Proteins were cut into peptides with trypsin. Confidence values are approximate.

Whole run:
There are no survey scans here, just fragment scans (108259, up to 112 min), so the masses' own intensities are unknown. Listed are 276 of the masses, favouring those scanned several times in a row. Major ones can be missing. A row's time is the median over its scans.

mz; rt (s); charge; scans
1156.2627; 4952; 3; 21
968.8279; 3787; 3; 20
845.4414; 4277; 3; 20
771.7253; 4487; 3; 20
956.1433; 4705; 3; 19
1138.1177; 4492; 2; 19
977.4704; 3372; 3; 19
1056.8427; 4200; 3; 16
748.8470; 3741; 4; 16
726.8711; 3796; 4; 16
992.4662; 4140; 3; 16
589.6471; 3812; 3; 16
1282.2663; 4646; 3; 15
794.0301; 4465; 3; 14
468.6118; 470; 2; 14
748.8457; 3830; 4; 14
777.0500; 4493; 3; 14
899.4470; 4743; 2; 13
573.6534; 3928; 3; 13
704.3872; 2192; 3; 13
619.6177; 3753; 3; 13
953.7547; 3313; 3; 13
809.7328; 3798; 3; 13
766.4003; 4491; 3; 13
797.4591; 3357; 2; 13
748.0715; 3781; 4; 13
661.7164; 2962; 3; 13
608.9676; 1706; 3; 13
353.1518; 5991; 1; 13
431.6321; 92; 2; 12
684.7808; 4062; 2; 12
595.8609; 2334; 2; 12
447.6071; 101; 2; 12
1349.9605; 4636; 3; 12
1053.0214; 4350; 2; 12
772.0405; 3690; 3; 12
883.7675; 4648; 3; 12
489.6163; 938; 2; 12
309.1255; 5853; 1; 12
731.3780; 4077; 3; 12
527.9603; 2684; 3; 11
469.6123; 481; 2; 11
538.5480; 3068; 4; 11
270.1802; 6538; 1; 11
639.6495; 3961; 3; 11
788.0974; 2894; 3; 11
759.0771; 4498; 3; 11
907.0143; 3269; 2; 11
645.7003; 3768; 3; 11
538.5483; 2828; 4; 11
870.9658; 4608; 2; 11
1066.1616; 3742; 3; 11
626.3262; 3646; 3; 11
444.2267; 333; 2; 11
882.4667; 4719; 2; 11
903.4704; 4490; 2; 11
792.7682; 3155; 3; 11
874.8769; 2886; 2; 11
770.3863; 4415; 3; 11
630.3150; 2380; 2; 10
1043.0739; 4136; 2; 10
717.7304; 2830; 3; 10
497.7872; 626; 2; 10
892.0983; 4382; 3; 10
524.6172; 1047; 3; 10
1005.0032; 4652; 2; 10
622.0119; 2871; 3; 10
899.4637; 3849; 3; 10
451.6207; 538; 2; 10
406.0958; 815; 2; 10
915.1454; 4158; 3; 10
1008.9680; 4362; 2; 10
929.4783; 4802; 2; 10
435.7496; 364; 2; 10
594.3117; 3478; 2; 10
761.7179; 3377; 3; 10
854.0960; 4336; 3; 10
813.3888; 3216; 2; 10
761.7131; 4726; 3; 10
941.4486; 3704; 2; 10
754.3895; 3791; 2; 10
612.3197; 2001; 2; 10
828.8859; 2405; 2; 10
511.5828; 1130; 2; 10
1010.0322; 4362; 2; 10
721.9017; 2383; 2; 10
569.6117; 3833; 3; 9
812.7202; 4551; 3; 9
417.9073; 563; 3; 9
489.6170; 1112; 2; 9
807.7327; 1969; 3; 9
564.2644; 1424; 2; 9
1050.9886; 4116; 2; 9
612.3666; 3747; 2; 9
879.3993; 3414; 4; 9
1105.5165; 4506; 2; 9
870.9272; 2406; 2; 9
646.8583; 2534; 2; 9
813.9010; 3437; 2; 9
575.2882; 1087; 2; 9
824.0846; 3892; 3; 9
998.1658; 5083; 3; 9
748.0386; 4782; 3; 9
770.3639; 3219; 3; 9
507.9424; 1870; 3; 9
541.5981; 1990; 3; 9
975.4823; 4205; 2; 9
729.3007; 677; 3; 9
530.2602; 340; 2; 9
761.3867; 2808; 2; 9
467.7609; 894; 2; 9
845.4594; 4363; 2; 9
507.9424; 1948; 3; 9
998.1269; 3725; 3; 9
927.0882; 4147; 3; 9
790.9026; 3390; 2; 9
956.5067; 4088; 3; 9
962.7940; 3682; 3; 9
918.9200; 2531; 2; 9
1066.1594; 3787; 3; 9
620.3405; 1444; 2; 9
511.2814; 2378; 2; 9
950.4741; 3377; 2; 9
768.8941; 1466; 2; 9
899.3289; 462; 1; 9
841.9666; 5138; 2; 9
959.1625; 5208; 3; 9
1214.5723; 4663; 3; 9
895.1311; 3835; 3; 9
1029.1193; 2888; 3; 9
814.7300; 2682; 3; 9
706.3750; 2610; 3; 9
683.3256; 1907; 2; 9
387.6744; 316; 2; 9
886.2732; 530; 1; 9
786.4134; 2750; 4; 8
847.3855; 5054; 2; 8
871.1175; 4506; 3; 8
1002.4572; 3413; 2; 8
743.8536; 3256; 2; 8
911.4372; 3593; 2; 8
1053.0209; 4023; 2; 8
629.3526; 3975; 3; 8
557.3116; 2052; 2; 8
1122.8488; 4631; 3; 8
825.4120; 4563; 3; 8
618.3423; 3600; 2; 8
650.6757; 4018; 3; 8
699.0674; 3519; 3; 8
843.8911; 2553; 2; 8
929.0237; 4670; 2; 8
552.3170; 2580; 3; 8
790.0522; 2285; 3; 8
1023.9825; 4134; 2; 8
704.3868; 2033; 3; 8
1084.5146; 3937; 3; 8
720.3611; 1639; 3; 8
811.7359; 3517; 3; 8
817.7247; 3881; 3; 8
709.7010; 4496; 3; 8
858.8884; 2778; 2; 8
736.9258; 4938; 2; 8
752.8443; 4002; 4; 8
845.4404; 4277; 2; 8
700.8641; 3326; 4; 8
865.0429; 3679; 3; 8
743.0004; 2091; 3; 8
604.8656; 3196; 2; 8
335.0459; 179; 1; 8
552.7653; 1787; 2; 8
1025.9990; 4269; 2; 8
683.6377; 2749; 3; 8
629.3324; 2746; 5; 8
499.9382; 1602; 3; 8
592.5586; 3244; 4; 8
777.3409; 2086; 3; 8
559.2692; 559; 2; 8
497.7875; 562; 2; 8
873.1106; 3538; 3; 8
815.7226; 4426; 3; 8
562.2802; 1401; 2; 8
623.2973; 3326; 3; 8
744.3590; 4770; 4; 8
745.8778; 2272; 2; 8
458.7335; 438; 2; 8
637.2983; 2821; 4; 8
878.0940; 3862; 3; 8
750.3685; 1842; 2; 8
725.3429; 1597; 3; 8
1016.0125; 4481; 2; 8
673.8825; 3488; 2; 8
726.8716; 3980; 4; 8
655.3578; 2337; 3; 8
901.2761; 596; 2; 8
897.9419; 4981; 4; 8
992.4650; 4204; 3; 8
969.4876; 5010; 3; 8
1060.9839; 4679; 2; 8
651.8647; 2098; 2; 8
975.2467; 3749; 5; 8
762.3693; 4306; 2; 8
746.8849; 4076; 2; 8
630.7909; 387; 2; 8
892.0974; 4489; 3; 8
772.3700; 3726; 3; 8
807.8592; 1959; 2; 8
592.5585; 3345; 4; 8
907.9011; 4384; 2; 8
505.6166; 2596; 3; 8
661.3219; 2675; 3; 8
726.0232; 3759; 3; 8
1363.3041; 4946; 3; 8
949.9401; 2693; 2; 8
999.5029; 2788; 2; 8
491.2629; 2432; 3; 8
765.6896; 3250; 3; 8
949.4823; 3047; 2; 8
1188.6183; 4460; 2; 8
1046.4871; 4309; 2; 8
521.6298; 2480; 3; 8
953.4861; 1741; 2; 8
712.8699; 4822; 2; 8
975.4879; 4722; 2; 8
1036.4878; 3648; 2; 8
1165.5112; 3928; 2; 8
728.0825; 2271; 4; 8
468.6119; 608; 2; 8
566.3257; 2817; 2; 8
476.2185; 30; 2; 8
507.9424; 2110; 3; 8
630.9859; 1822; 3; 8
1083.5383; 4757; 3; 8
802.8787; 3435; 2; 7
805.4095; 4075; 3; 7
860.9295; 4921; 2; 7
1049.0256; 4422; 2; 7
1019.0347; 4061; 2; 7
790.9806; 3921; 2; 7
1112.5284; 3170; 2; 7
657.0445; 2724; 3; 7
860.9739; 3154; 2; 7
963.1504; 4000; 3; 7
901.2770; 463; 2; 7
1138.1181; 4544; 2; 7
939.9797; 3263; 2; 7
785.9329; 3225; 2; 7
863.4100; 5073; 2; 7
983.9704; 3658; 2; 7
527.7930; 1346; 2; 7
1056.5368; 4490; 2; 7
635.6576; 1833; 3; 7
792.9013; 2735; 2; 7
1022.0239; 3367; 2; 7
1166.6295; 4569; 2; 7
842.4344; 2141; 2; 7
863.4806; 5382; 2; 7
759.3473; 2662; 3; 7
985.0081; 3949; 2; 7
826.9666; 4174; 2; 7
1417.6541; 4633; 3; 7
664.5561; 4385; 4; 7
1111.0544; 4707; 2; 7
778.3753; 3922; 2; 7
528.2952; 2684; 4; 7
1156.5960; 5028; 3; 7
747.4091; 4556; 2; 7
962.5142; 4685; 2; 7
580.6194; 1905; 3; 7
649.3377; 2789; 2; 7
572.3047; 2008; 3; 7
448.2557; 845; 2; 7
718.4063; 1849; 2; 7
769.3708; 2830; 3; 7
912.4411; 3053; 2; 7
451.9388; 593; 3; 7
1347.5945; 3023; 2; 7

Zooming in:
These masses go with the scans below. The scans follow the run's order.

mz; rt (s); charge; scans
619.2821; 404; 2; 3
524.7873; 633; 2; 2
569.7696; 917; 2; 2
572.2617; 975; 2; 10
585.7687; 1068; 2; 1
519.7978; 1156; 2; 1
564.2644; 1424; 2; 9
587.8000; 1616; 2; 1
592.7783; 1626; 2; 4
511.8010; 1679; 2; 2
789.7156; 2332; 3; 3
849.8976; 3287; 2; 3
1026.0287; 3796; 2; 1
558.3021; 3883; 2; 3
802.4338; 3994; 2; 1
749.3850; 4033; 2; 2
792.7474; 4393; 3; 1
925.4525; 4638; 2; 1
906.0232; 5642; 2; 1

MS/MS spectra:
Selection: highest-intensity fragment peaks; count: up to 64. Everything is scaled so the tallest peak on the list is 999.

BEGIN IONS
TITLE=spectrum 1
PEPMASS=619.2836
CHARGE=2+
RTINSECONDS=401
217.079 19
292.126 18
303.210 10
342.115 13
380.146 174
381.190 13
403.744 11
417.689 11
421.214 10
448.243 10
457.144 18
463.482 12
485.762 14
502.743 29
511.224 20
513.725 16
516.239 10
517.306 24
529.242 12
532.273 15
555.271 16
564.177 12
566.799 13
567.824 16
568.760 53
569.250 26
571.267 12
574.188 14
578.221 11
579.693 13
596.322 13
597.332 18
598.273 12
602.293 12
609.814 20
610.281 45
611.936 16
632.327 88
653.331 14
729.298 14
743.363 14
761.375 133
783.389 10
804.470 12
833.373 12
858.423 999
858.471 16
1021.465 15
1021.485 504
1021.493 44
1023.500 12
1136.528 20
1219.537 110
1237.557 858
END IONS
Peptide: TDYPEDDVKR - secure
Annotated peaks:
y7	858.42
prec	1237.56
b3	380.15
y6	761.38
y5	632.33
y9^2+	568.76
prec-H2O^2+	610.28
y8	1021.49
y8-NH3^2+	502.74
y4	517.31
y9	1136.53
b2	217.08
y6-H2O	743.36
y6^2+	381.19
y2	303.21
y7-NH3^2+	421.21

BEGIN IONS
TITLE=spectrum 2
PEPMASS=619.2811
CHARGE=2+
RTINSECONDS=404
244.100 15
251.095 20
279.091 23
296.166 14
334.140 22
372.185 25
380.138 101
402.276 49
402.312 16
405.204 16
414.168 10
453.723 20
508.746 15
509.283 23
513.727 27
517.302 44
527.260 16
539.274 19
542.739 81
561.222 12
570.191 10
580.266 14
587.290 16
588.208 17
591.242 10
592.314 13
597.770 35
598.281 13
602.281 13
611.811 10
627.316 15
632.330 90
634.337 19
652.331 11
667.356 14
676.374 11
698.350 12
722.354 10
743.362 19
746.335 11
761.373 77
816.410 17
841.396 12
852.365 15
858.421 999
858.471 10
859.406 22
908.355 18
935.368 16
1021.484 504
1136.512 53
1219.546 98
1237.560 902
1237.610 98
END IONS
The same precursor as scan 1 and at about the same time. The peaks in common include that scan's b3, y4, y5, y6, y7, y8 and y9.
Peptide: TDYPEDDVKR - secure
Annotated peaks:
y7	858.42
prec	1237.56
y8	1021.48
b3	380.14
y5	632.33
y6	761.37
y9	1136.51
y3	402.28
y4	517.30
y6-H2O^2+	372.19
y6-H2O	743.36
b8	935.37
y7-NH3	841.40

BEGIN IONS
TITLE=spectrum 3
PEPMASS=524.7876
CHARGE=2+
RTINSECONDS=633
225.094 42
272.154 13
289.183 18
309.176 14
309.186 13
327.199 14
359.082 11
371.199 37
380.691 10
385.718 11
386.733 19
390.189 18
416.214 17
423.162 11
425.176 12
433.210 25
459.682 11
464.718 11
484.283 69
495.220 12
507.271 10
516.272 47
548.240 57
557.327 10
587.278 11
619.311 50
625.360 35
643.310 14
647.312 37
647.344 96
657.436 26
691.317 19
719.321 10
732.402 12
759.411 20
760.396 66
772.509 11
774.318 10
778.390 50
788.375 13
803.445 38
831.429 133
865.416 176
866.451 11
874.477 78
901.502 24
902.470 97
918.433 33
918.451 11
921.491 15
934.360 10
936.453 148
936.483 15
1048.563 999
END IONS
Peptide: FEDRVIAAK - secure
Annotated peaks:
prec	1048.56
b7	831.43
b8	902.47
b6	760.40
b4	548.24
a5	619.31
prec-NH3^2+	516.27
b5	647.31
y6	657.44
y8	901.50
y7^2+	386.73
y3	289.18
b7^2+	416.21
y3-NH3	272.15
a6	732.40

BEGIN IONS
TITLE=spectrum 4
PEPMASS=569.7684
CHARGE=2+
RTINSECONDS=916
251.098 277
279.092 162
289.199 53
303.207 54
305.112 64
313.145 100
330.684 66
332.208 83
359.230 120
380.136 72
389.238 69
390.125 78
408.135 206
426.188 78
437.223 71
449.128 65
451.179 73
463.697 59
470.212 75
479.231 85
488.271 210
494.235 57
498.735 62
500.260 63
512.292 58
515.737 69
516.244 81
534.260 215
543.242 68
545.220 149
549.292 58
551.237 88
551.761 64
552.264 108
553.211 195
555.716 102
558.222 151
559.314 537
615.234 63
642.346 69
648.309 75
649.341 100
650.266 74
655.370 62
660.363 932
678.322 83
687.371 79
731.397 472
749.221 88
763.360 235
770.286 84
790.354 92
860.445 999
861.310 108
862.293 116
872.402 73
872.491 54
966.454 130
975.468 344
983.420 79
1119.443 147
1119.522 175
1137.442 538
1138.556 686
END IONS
Peptide: YDEATAEAIR - secure
Annotated peaks:
y8	860.45
y6	660.36
y5	559.31
y7	731.40
y9	975.47
a2	251.10
b3	408.14
b2	279.09
y9-H2O^2+	479.23
b3-H2O	390.13
y6-H2O	642.35
y6^2+	330.68

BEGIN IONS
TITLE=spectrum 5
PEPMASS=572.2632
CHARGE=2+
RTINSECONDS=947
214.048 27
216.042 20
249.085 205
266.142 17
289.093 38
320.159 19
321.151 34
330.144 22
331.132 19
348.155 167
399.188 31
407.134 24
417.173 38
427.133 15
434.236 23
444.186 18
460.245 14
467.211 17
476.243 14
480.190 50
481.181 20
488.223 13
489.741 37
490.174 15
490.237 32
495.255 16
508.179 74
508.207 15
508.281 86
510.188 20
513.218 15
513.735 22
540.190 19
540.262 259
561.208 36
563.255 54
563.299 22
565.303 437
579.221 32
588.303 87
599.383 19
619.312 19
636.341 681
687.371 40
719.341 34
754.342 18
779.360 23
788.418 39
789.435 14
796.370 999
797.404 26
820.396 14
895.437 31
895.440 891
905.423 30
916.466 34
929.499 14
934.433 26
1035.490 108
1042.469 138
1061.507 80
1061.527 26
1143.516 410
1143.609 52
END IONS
Peptide: TM[Oxidation]VC[Carbamidomethyl]AGGYIR - secure
Annotated peaks:
y7	796.37
y8	895.44
y6	636.34
y5	565.30
prec	1143.52
prec-CH4SO^2+	540.26
b2	249.09
b3	348.16
y9	1042.47
y4	508.28
b4	508.18
prec-H2O^2+	563.26
a4	480.19
internal C[Carbamidomethyl]AG	289.09
b5-H2O	561.21
b5	579.22
y3-NH3	434.24
b3-H2O	330.14
y6-NH3	619.31
a3	320.16
b4-CH4SO	444.19
b4-H2O	490.17

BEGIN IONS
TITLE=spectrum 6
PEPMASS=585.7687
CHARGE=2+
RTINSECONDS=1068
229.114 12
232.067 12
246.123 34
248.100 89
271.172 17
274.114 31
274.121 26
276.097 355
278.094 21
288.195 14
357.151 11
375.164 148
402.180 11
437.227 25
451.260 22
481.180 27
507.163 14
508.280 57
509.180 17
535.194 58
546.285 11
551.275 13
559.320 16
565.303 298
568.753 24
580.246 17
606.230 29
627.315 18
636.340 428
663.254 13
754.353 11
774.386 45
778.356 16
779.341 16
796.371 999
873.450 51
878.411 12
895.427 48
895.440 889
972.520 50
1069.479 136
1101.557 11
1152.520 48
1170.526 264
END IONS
Compared with scan 5, this peptide measures about 27.01 Da heavier. The peaks in common include scan 5's y4, y5, y6, y7 and y8. Moved by the same mass: that scan's b2 to 276.10, b3 to 375.16, b4 to 535.19, b5 to 606.23.
Peptide: [Carbamyl]-TMVC[Carbamidomethyl]AGGYIR - favoured
Annotated peaks:
y7	796.37
y8	895.44
y6	636.34
b2	276.10
y5	565.30
prec	1170.53
b3	375.16
a2	248.10
b4	535.19
y4	508.28
b5	606.23
y3	451.26
y2-NH3	271.17
y7-NH3	779.34
y2	288.20
b6	663.25
y8-NH3	878.41
b3-H2O	357.15

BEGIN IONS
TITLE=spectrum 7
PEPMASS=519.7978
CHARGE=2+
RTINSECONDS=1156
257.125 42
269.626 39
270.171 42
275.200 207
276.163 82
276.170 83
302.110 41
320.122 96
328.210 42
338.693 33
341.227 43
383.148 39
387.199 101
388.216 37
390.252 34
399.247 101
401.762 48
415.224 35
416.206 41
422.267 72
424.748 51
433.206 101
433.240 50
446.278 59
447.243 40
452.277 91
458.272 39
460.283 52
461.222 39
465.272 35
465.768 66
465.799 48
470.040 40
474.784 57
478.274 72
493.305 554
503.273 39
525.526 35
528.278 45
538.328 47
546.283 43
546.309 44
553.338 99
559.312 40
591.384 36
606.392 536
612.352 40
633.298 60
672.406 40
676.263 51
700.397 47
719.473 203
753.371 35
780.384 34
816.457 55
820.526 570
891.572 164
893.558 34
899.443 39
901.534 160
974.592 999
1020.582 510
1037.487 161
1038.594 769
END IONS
Peptide: M[Oxidation]ATILAFKK - secure
Annotated peaks:
prec	1038.59
y7	820.53
y4	493.31
y5	606.39
y2	275.20
y6	719.47
y8	891.57
b4	433.21
b3	320.12
y3	422.27
y8^2+	446.28
internal LAFK	460.28
y7-H2O^2+	401.76
b7-CH4SO	700.40
b5-H2O	528.28
b5	546.28
b3-H2O	302.11

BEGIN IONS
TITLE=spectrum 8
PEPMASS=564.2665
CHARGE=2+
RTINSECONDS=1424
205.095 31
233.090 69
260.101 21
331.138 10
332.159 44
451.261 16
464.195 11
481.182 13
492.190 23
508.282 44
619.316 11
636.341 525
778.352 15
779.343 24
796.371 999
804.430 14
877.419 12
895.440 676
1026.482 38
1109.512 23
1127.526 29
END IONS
Against scan 5, the neutral mass is about 15.99 Da lighter. The peaks in common include scan 5's y4, y6, y7 and y8. Moved by the same mass: scan 5's b2 to 233.09, b3 to 332.16, b4 to 492.19, y9 to 1026.48.
Peptide: TMVC[Carbamidomethyl]AGGYIR - secure
Annotated peaks:
y7	796.37
y8	895.44
y6	636.34
b2	233.09
b3	332.16
y4	508.28
y9	1026.48
a2	205.10
prec	1127.53
y7-NH3	779.34
b4	492.19
y3	451.26
y6-NH3	619.32
a4	464.20
internal VC[Carbamidomethyl]A	331.14

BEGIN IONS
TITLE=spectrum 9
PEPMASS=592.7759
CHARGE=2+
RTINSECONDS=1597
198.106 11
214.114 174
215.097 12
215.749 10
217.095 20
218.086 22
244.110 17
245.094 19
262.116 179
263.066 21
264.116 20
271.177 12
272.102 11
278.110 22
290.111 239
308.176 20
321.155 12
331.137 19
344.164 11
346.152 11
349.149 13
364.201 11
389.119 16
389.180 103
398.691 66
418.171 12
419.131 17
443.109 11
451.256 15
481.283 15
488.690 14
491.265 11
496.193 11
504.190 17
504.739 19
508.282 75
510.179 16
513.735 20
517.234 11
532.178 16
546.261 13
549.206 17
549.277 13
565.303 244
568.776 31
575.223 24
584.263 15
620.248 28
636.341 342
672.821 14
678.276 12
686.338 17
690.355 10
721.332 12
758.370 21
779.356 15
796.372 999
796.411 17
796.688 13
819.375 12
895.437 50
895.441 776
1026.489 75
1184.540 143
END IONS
Against scan 8, this peptide measures about 57.02 Da heavier. The peaks in common include scan 8's y3, y4, y6, y7, y8 and y9. Shifted by that mass: scan 8's b2 to 290.11, b3 to 389.18, b4 to 549.21.
Peptide: [Carbamidomethyl]-TMVC[Carbamidomethyl]AGGYIR - probable
Annotated peaks:
y7	796.37
y8	895.44
y6	636.34
y5	565.30
b2	290.11
a2	262.12
prec	1184.54
b3	389.18
y4	508.28
y9	1026.49
y7^2+	398.69
b5	620.25
internal GGY	278.11
y9^2+	513.74
b4	549.21
prec-NH3^2+	584.26
y3	451.26
y7-NH3	779.36
internal AGGY	349.15
y2-NH3	271.18
b2-H2O	272.10
y4-NH3	491.27

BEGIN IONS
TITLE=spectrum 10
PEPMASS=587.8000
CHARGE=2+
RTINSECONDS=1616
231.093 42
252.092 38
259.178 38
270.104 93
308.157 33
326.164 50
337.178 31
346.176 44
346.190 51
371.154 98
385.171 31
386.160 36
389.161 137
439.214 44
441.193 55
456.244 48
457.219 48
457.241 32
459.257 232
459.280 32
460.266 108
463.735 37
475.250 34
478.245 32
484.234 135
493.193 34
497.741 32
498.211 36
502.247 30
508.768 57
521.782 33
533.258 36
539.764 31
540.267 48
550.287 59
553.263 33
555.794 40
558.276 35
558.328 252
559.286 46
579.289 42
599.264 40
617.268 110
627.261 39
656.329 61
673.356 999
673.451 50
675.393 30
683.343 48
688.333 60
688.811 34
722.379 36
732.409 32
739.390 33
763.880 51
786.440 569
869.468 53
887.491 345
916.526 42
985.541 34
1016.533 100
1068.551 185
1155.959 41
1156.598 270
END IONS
Peptide: GTETLDVINGR - secure
Annotated peaks:
y6	673.36
y7	786.44
y8	887.49
y5	558.33
y4	459.26
b4	389.16
b5-H2O	484.23
b6	617.27
y9	1016.53
b4-H2O	371.15
b3-H2O	270.10
y6-NH3	656.33
y10-H2O^2+	550.29
y9^2+	508.77
y8-H2O	869.47
y3	346.19
y10^2+	559.29
prec-NH3^2+	579.29
b6-H2O	599.26
y6^2+	337.18
b5	502.25

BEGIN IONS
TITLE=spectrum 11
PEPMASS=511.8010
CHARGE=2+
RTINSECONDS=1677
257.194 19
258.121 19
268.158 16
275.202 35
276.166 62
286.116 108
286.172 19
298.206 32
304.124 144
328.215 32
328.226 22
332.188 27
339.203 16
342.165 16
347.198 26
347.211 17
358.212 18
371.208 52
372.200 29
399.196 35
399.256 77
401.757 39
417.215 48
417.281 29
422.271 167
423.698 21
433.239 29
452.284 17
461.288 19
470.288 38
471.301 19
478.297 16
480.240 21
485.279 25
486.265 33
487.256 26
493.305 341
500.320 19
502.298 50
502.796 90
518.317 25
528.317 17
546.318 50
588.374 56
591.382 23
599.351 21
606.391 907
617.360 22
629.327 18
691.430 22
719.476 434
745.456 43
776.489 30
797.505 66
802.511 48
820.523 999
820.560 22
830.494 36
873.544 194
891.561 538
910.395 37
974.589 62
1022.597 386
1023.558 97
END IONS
Against scan 7, the neutral mass is about 15.99 Da lighter. Shared peaks include that scan's y2, y3, y4, y5, y6, y7 and y8. Shifted by that mass: that scan's b3 to 304.12, b4 to 417.22.
Peptide: MATILAFKK - secure
Annotated peaks:
y7	820.52
y5	606.39
y8	891.56
y6	719.48
prec	1022.60
y4	493.31
y8-H2O	873.54
y3	422.27
b3	304.12
b3-H2O	286.12
prec-H2O^2+	502.80
internal ATIL	399.26
internal FK	276.17
b4	417.22
y7-H2O	802.51
y7-H2O^2+	401.76
y2	275.20
b4-H2O	399.20
internal ATI	286.17
y2-H2O	257.19

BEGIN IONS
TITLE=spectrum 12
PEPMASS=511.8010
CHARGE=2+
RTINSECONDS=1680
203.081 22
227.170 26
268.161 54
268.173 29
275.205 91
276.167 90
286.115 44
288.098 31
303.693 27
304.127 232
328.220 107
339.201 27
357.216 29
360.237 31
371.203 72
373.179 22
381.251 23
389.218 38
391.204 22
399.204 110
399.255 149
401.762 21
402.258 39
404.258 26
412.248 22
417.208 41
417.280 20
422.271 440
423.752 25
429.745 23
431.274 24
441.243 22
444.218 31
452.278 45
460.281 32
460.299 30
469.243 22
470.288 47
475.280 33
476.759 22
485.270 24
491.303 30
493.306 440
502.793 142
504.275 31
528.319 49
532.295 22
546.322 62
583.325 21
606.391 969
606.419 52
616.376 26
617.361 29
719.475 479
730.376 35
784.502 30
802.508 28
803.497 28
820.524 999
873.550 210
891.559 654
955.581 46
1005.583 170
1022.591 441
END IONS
Same precursor as scan 11 and at about the same time. Shared peaks include scan 11's b4, y2, y3, y4, y5, y6, y7 and y8.
Peptide: MATILAFKK - secure
Annotated peaks:
y7	820.52
y5	606.39
y8	891.56
y6	719.48
prec	1022.59
y3	422.27
y4	493.31
b3	304.13
y8-H2O	873.55
internal ATIL	399.26
prec-H2O^2+	502.79
b4-H2O	399.20
internal TIL	328.22
y2	275.21
internal FK	276.17
b3-H2O	286.12
b4	417.21
y7-NH3^2+	402.26
a4	389.22
b7-H2O	730.38
y6^2+	360.24
y7-H2O	802.51
y7-NH3	803.50
y5^2+	303.69
y3-H2O	404.26
b8-H2O^2+	429.75
b2	203.08
b6-H2O	583.33
y7-H2O^2+	401.76

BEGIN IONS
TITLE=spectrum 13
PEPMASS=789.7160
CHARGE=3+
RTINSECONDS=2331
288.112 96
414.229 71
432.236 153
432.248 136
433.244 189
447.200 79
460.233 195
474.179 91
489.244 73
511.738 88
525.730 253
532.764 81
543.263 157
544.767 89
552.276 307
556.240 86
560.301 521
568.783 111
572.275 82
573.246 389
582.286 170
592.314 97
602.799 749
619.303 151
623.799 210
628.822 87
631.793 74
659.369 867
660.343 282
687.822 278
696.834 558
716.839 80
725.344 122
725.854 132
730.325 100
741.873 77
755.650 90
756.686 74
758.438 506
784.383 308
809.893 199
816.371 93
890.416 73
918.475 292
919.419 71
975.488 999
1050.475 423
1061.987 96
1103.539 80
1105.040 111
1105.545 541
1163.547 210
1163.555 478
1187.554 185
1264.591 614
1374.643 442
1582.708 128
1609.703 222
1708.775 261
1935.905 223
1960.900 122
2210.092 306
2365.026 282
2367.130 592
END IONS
Peptide: SAEADVKDAYITQGC[Carbamidomethyl]VVQGEVK - secure
Annotated peaks:
y9	975.49
y6	659.37
y11^2+	602.80
b12	1264.59
prec	2367.13
b13^2+	696.83
y5	560.30
y7	758.44
b11	1163.56
b13-H2O	1374.64
b10	1050.48
b6	573.25
y10^2+	552.28
y8	918.48
b13-H2O^2+	687.82
b16	1708.78
b18	1935.91
b15	1609.70
b12-H2O^2+	623.80
y11-NH3	1187.55
b11^2+	582.29
y4	432.25
b14^2+	725.34
y20^2+	1105.04
b8	816.37
b5	474.18
b14-NH3^2+	716.84
y10	1103.54
y4-H2O	414.23

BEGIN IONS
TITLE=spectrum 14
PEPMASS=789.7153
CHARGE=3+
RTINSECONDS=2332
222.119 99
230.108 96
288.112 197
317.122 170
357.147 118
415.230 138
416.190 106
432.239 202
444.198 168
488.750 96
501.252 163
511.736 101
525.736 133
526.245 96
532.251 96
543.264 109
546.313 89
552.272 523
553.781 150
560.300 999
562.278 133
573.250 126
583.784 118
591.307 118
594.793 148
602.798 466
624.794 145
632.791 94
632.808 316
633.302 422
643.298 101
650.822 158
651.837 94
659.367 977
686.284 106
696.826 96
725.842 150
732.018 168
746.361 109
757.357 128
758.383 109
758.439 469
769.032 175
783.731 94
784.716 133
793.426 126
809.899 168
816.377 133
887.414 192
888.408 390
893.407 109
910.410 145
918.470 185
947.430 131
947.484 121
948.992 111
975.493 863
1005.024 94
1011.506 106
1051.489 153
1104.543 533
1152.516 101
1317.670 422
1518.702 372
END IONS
Same precursor as scan 13 and at about the same time. Shared peaks include scan 13's y4, y5, y6, y7, y8, y9, y10^2+ and y11^2+.
Peptide: SAEADVKDAYITQGC[Carbamidomethyl]VVQGEVK - secure
Annotated peaks:
y5	560.30
y6	659.37
y9	975.49
y10^2+	552.27
y7	758.44
y11^2+	602.80
y12	1317.67
b12^2+	632.81
y4	432.24
b3	288.11
b9	887.41
y8	918.47
b9^2+	444.20
y12-NH3^2+	650.82
b10^2+	525.74
b8	816.38
b6	573.25
y17^2+	947.48
y10-H2O^2+	543.26
b13^2+	696.83
prec-H2O^3+	783.73
y18^2+	1005.02

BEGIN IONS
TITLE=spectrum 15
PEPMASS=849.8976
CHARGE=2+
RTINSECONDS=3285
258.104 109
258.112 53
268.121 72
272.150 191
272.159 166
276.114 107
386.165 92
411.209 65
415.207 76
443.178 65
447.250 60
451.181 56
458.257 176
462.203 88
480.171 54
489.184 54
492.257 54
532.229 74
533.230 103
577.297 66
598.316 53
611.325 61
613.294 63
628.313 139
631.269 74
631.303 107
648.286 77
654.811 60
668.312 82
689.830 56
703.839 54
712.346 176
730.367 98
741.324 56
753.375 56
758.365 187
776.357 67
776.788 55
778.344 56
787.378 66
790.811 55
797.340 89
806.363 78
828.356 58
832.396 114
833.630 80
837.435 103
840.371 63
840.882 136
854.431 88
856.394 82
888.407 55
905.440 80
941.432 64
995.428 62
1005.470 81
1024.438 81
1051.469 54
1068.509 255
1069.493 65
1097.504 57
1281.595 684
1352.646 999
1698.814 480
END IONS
Peptide: TVAVSGNEFYVNAAEGA - secure
Annotated peaks:
b13	1352.65
b12	1281.60
b10	1068.51
b8	758.37
b5	458.26
b3	272.16
prec-H2O^2+	840.88
y3	276.11
y7	631.30
a8	730.37
internal NAAE	386.17
b9	905.44
y6	532.23
y8-H2O	776.36
y9	941.43
y7-H2O	613.29
b7-H2O	611.33
b9-NH3	888.41
b10-NH3	1051.47
y3-H2O	258.11

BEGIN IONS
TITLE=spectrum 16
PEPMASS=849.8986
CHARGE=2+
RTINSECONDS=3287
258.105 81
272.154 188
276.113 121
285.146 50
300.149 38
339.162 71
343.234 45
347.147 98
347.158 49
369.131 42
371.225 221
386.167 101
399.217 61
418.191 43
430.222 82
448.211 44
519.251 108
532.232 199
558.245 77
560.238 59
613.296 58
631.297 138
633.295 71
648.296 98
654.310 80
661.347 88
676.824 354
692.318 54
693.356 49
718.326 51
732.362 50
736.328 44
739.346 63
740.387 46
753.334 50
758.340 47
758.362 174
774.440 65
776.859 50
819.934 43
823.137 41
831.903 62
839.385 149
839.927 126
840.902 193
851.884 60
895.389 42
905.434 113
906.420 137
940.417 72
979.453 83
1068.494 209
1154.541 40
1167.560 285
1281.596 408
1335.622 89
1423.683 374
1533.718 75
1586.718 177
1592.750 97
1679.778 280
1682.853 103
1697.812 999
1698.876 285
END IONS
The same precursor as scan 15 and at about the same time. Shared peaks include scan 15's b3, b8, b9, b10, b12, y3, y6 and y7.
Peptide: TVAVSGNEFYVNAAEGA - secure
Annotated peaks:
b12	1281.60
b14	1423.68
b11	1167.56
b4	371.23
b10	1068.49
y6	532.23
prec-H2O^2+	840.90
b3	272.15
b8	758.36
y7	631.30
y3	276.11
b9	905.43
internal NAAE	386.17
b13-NH3	1335.62
y3-H2O	258.11
y7-H2O	613.30
y4	347.16
a4	343.23
y5	418.19

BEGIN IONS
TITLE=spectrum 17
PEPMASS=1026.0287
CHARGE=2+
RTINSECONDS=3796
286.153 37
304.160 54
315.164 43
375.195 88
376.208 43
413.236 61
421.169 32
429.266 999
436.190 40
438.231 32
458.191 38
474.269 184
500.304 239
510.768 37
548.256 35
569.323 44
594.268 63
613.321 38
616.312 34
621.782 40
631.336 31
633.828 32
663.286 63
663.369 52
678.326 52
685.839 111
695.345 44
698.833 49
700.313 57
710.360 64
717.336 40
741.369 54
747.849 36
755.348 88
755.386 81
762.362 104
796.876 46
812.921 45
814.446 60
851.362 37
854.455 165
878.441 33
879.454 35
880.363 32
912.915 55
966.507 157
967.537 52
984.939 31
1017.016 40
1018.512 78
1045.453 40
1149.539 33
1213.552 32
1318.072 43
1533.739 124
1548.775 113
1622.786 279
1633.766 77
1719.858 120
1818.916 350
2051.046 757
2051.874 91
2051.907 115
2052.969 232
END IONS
Peptide: GFVAVKPNC[Carbamidomethyl]SIQSYAPVLT - probable
Annotated peaks:
y4	429.27
prec	2051.05
b17	1818.92
b15	1622.79
y5	500.30
b5	474.27
b18^2+	966.51
b14-H2O	1533.74
b16	1719.86
b13-H2O^2+	685.84
b4	375.20
b3	304.16
y6	663.37
prec-H2O^2+	1017.02
b3-H2O	286.15
y8	878.44

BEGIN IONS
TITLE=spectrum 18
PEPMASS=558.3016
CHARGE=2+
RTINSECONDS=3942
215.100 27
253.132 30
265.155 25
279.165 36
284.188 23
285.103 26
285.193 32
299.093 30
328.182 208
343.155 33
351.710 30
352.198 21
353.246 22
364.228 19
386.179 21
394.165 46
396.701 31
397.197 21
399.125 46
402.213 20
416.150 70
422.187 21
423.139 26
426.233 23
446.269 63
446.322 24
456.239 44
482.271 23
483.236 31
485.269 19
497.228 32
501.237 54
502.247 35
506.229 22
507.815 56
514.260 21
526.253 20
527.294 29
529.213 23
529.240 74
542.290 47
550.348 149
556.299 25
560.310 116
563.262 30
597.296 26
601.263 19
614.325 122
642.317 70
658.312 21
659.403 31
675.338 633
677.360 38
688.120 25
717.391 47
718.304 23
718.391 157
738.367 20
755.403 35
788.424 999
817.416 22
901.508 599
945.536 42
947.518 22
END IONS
Peptide: DVIIDNWLK - secure
Annotated peaks:
y6	788.42
y5	675.34
y7	901.51
b3	328.18
y4	560.31
internal DNW	416.15
y3	446.27
internal IIDN	456.24
internal IDN	343.16
b2	215.10
b5	556.30
y5-NH3	658.31

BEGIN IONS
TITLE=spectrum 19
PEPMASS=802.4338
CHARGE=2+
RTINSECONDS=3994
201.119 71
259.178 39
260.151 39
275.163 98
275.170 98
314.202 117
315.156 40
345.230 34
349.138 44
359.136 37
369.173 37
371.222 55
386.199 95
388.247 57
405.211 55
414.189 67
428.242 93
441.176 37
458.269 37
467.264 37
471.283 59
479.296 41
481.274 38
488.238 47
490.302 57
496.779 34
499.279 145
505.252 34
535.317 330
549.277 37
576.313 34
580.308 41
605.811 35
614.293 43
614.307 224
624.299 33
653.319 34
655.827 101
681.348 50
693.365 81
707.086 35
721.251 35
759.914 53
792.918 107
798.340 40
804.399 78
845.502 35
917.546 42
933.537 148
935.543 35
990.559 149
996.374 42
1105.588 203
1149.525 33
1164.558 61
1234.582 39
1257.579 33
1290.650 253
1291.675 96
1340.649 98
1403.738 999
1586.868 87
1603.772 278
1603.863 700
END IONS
Peptide: SIIGGADGPTSIFLAGK - secure
Annotated peaks:
y15	1403.74
y5	535.32
y14	1290.65
b7	614.31
y11	1105.59
y10	990.56
y9	933.54
b6	499.28
b3	314.20
y3	275.17
b5	428.24
y15-H2O^2+	693.37
b2	201.12
a6	471.28
y4	388.25
b4	371.22
y12-NH3^2+	580.31
b6-H2O	481.27
y9^2+	467.26
y9-H2O^2+	458.27
b8-H2O	653.32

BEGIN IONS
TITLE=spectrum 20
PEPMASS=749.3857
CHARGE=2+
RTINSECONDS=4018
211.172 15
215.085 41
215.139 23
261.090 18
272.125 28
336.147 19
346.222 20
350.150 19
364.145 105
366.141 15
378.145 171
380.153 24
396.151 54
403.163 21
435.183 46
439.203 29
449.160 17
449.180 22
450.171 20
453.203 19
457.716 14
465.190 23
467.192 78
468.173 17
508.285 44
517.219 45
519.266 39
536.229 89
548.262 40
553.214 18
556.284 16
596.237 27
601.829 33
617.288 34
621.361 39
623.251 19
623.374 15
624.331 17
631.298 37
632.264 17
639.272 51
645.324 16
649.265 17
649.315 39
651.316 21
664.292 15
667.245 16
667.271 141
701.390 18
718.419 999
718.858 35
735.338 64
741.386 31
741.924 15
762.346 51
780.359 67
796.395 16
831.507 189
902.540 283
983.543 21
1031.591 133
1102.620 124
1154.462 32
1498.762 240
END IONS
Peptide: MTYAEALPLYGLR - secure
Annotated peaks:
y6	718.42
y8	902.54
y7	831.51
b3-H2O	378.15
b6	667.27
y9	1031.59
y10	1102.62
internal YAE	364.15
b4	467.19
b7	780.36
b3	396.15
a6	639.27
b7-H2O	762.35
internal YAEA	435.18
y4	508.29
b2-H2O	215.09
y5	621.36
internal AEA	272.13
b5	596.24
b4-H2O	449.18
y6-NH3	701.39
y11-H2O^2+	624.33
b6-H2O	649.27

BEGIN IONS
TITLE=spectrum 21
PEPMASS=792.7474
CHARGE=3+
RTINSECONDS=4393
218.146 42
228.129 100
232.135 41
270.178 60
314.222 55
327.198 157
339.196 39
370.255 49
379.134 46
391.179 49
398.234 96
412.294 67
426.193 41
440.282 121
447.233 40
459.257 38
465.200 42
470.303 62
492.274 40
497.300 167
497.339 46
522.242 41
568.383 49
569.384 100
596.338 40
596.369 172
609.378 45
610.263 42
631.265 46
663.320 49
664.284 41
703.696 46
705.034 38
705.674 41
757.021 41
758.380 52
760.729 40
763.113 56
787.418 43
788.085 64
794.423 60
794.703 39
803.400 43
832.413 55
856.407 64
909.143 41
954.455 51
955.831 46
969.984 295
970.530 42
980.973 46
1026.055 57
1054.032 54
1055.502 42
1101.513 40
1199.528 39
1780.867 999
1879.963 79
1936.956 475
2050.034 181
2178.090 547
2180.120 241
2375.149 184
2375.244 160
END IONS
Peptide: VVAGIGVPQITAVMDC[Carbamidomethyl]YEVAKR - probable
Annotated peaks:
y15	1780.87
y20	2178.09
y17	1936.96
y18	2050.03
b7	596.37
b6	497.30
b4	327.20
b5	440.28
y16	1879.96
b3	270.18
y19^2+	1054.03

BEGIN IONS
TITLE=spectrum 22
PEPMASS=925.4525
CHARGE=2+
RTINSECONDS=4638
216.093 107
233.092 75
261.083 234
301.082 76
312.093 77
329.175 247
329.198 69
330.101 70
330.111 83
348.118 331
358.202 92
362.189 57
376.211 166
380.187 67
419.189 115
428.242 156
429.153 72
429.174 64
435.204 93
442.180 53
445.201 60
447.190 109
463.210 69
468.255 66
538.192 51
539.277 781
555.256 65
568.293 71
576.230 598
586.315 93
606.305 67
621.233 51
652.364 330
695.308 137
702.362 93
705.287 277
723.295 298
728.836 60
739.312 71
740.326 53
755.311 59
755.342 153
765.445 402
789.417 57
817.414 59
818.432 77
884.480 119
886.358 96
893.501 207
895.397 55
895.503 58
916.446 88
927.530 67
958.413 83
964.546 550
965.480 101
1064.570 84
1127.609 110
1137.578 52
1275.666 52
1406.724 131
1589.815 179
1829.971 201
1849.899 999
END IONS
Peptide: MESVEFYAQLLYQTK - secure
Annotated peaks:
prec	1849.90
y4	539.28
b5	576.23
y8	964.55
y6	765.45
b3	348.12
y5	652.36
b6	723.30
b6-H2O	705.29
y7	893.50
y13	1589.82
y3	376.21
a6	695.31
y9	1127.61
b4	447.19
b7	886.36
y11^2+	702.36
y3-H2O	358.20
prec-H2O^2+	916.45
b3-H2O	330.11
a2	233.09
b4-H2O	429.17

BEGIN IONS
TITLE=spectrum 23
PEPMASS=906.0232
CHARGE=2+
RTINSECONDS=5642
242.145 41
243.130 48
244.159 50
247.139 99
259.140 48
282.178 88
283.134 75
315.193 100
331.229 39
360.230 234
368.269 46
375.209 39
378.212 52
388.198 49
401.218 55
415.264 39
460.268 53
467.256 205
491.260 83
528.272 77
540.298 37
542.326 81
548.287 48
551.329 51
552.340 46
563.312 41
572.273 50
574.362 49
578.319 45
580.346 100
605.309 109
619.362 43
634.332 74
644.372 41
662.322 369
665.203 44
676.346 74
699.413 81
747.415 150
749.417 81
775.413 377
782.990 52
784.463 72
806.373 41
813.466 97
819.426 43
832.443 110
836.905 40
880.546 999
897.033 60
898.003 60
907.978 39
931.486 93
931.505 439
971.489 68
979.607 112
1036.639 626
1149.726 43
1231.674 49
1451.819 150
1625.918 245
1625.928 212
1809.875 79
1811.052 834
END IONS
Peptide: VFLMGGGIGVPPILELAK - secure
Annotated peaks:
y8	880.55
prec	1811.05
y10	1036.64
b10	931.51
b8	775.41
b7	662.32
b3	360.23
a8	747.42
y15	1451.82
y9	979.61
b9	832.44
b6	605.31
b4	491.26
a7	634.33
prec-H2O^2+	897.03
y4	460.27
b5	548.29
y11	1149.73
y3	331.23

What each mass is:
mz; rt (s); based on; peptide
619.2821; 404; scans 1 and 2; TDYPEDDVKR
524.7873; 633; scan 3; FEDRVIAAK
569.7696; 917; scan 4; YDEATAEAIR
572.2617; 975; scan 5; TM[Oxidation]VC[Carbamidomethyl]AGGYIR
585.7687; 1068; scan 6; [Carbamyl]-TMVC[Carbamidomethyl]AGGYIR (uncertain)
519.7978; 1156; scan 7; M[Oxidation]ATILAFKK
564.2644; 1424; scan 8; TMVC[Carbamidomethyl]AGGYIR
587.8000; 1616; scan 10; GTETLDVINGR
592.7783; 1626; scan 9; [Carbamidomethyl]-TMVC[Carbamidomethyl]AGGYIR
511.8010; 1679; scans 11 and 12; MATILAFKK
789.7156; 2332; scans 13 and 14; SAEADVKDAYITQGC[Carbamidomethyl]VVQGEVK
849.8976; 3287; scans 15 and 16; TVAVSGNEFYVNAAEGA
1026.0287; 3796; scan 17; GFVAVKPNC[Carbamidomethyl]SIQSYAPVLT
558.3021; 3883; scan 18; DVIIDNWLK
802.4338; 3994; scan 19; SIIGGADGPTSIFLAGK
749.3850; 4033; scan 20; MTYAEALPLYGLR
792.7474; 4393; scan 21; VVAGIGVPQITAVMDC[Carbamidomethyl]YEVAKR
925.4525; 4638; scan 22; MESVEFYAQLLYQTK
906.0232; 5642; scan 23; VFLMGGGIGVPPILELAK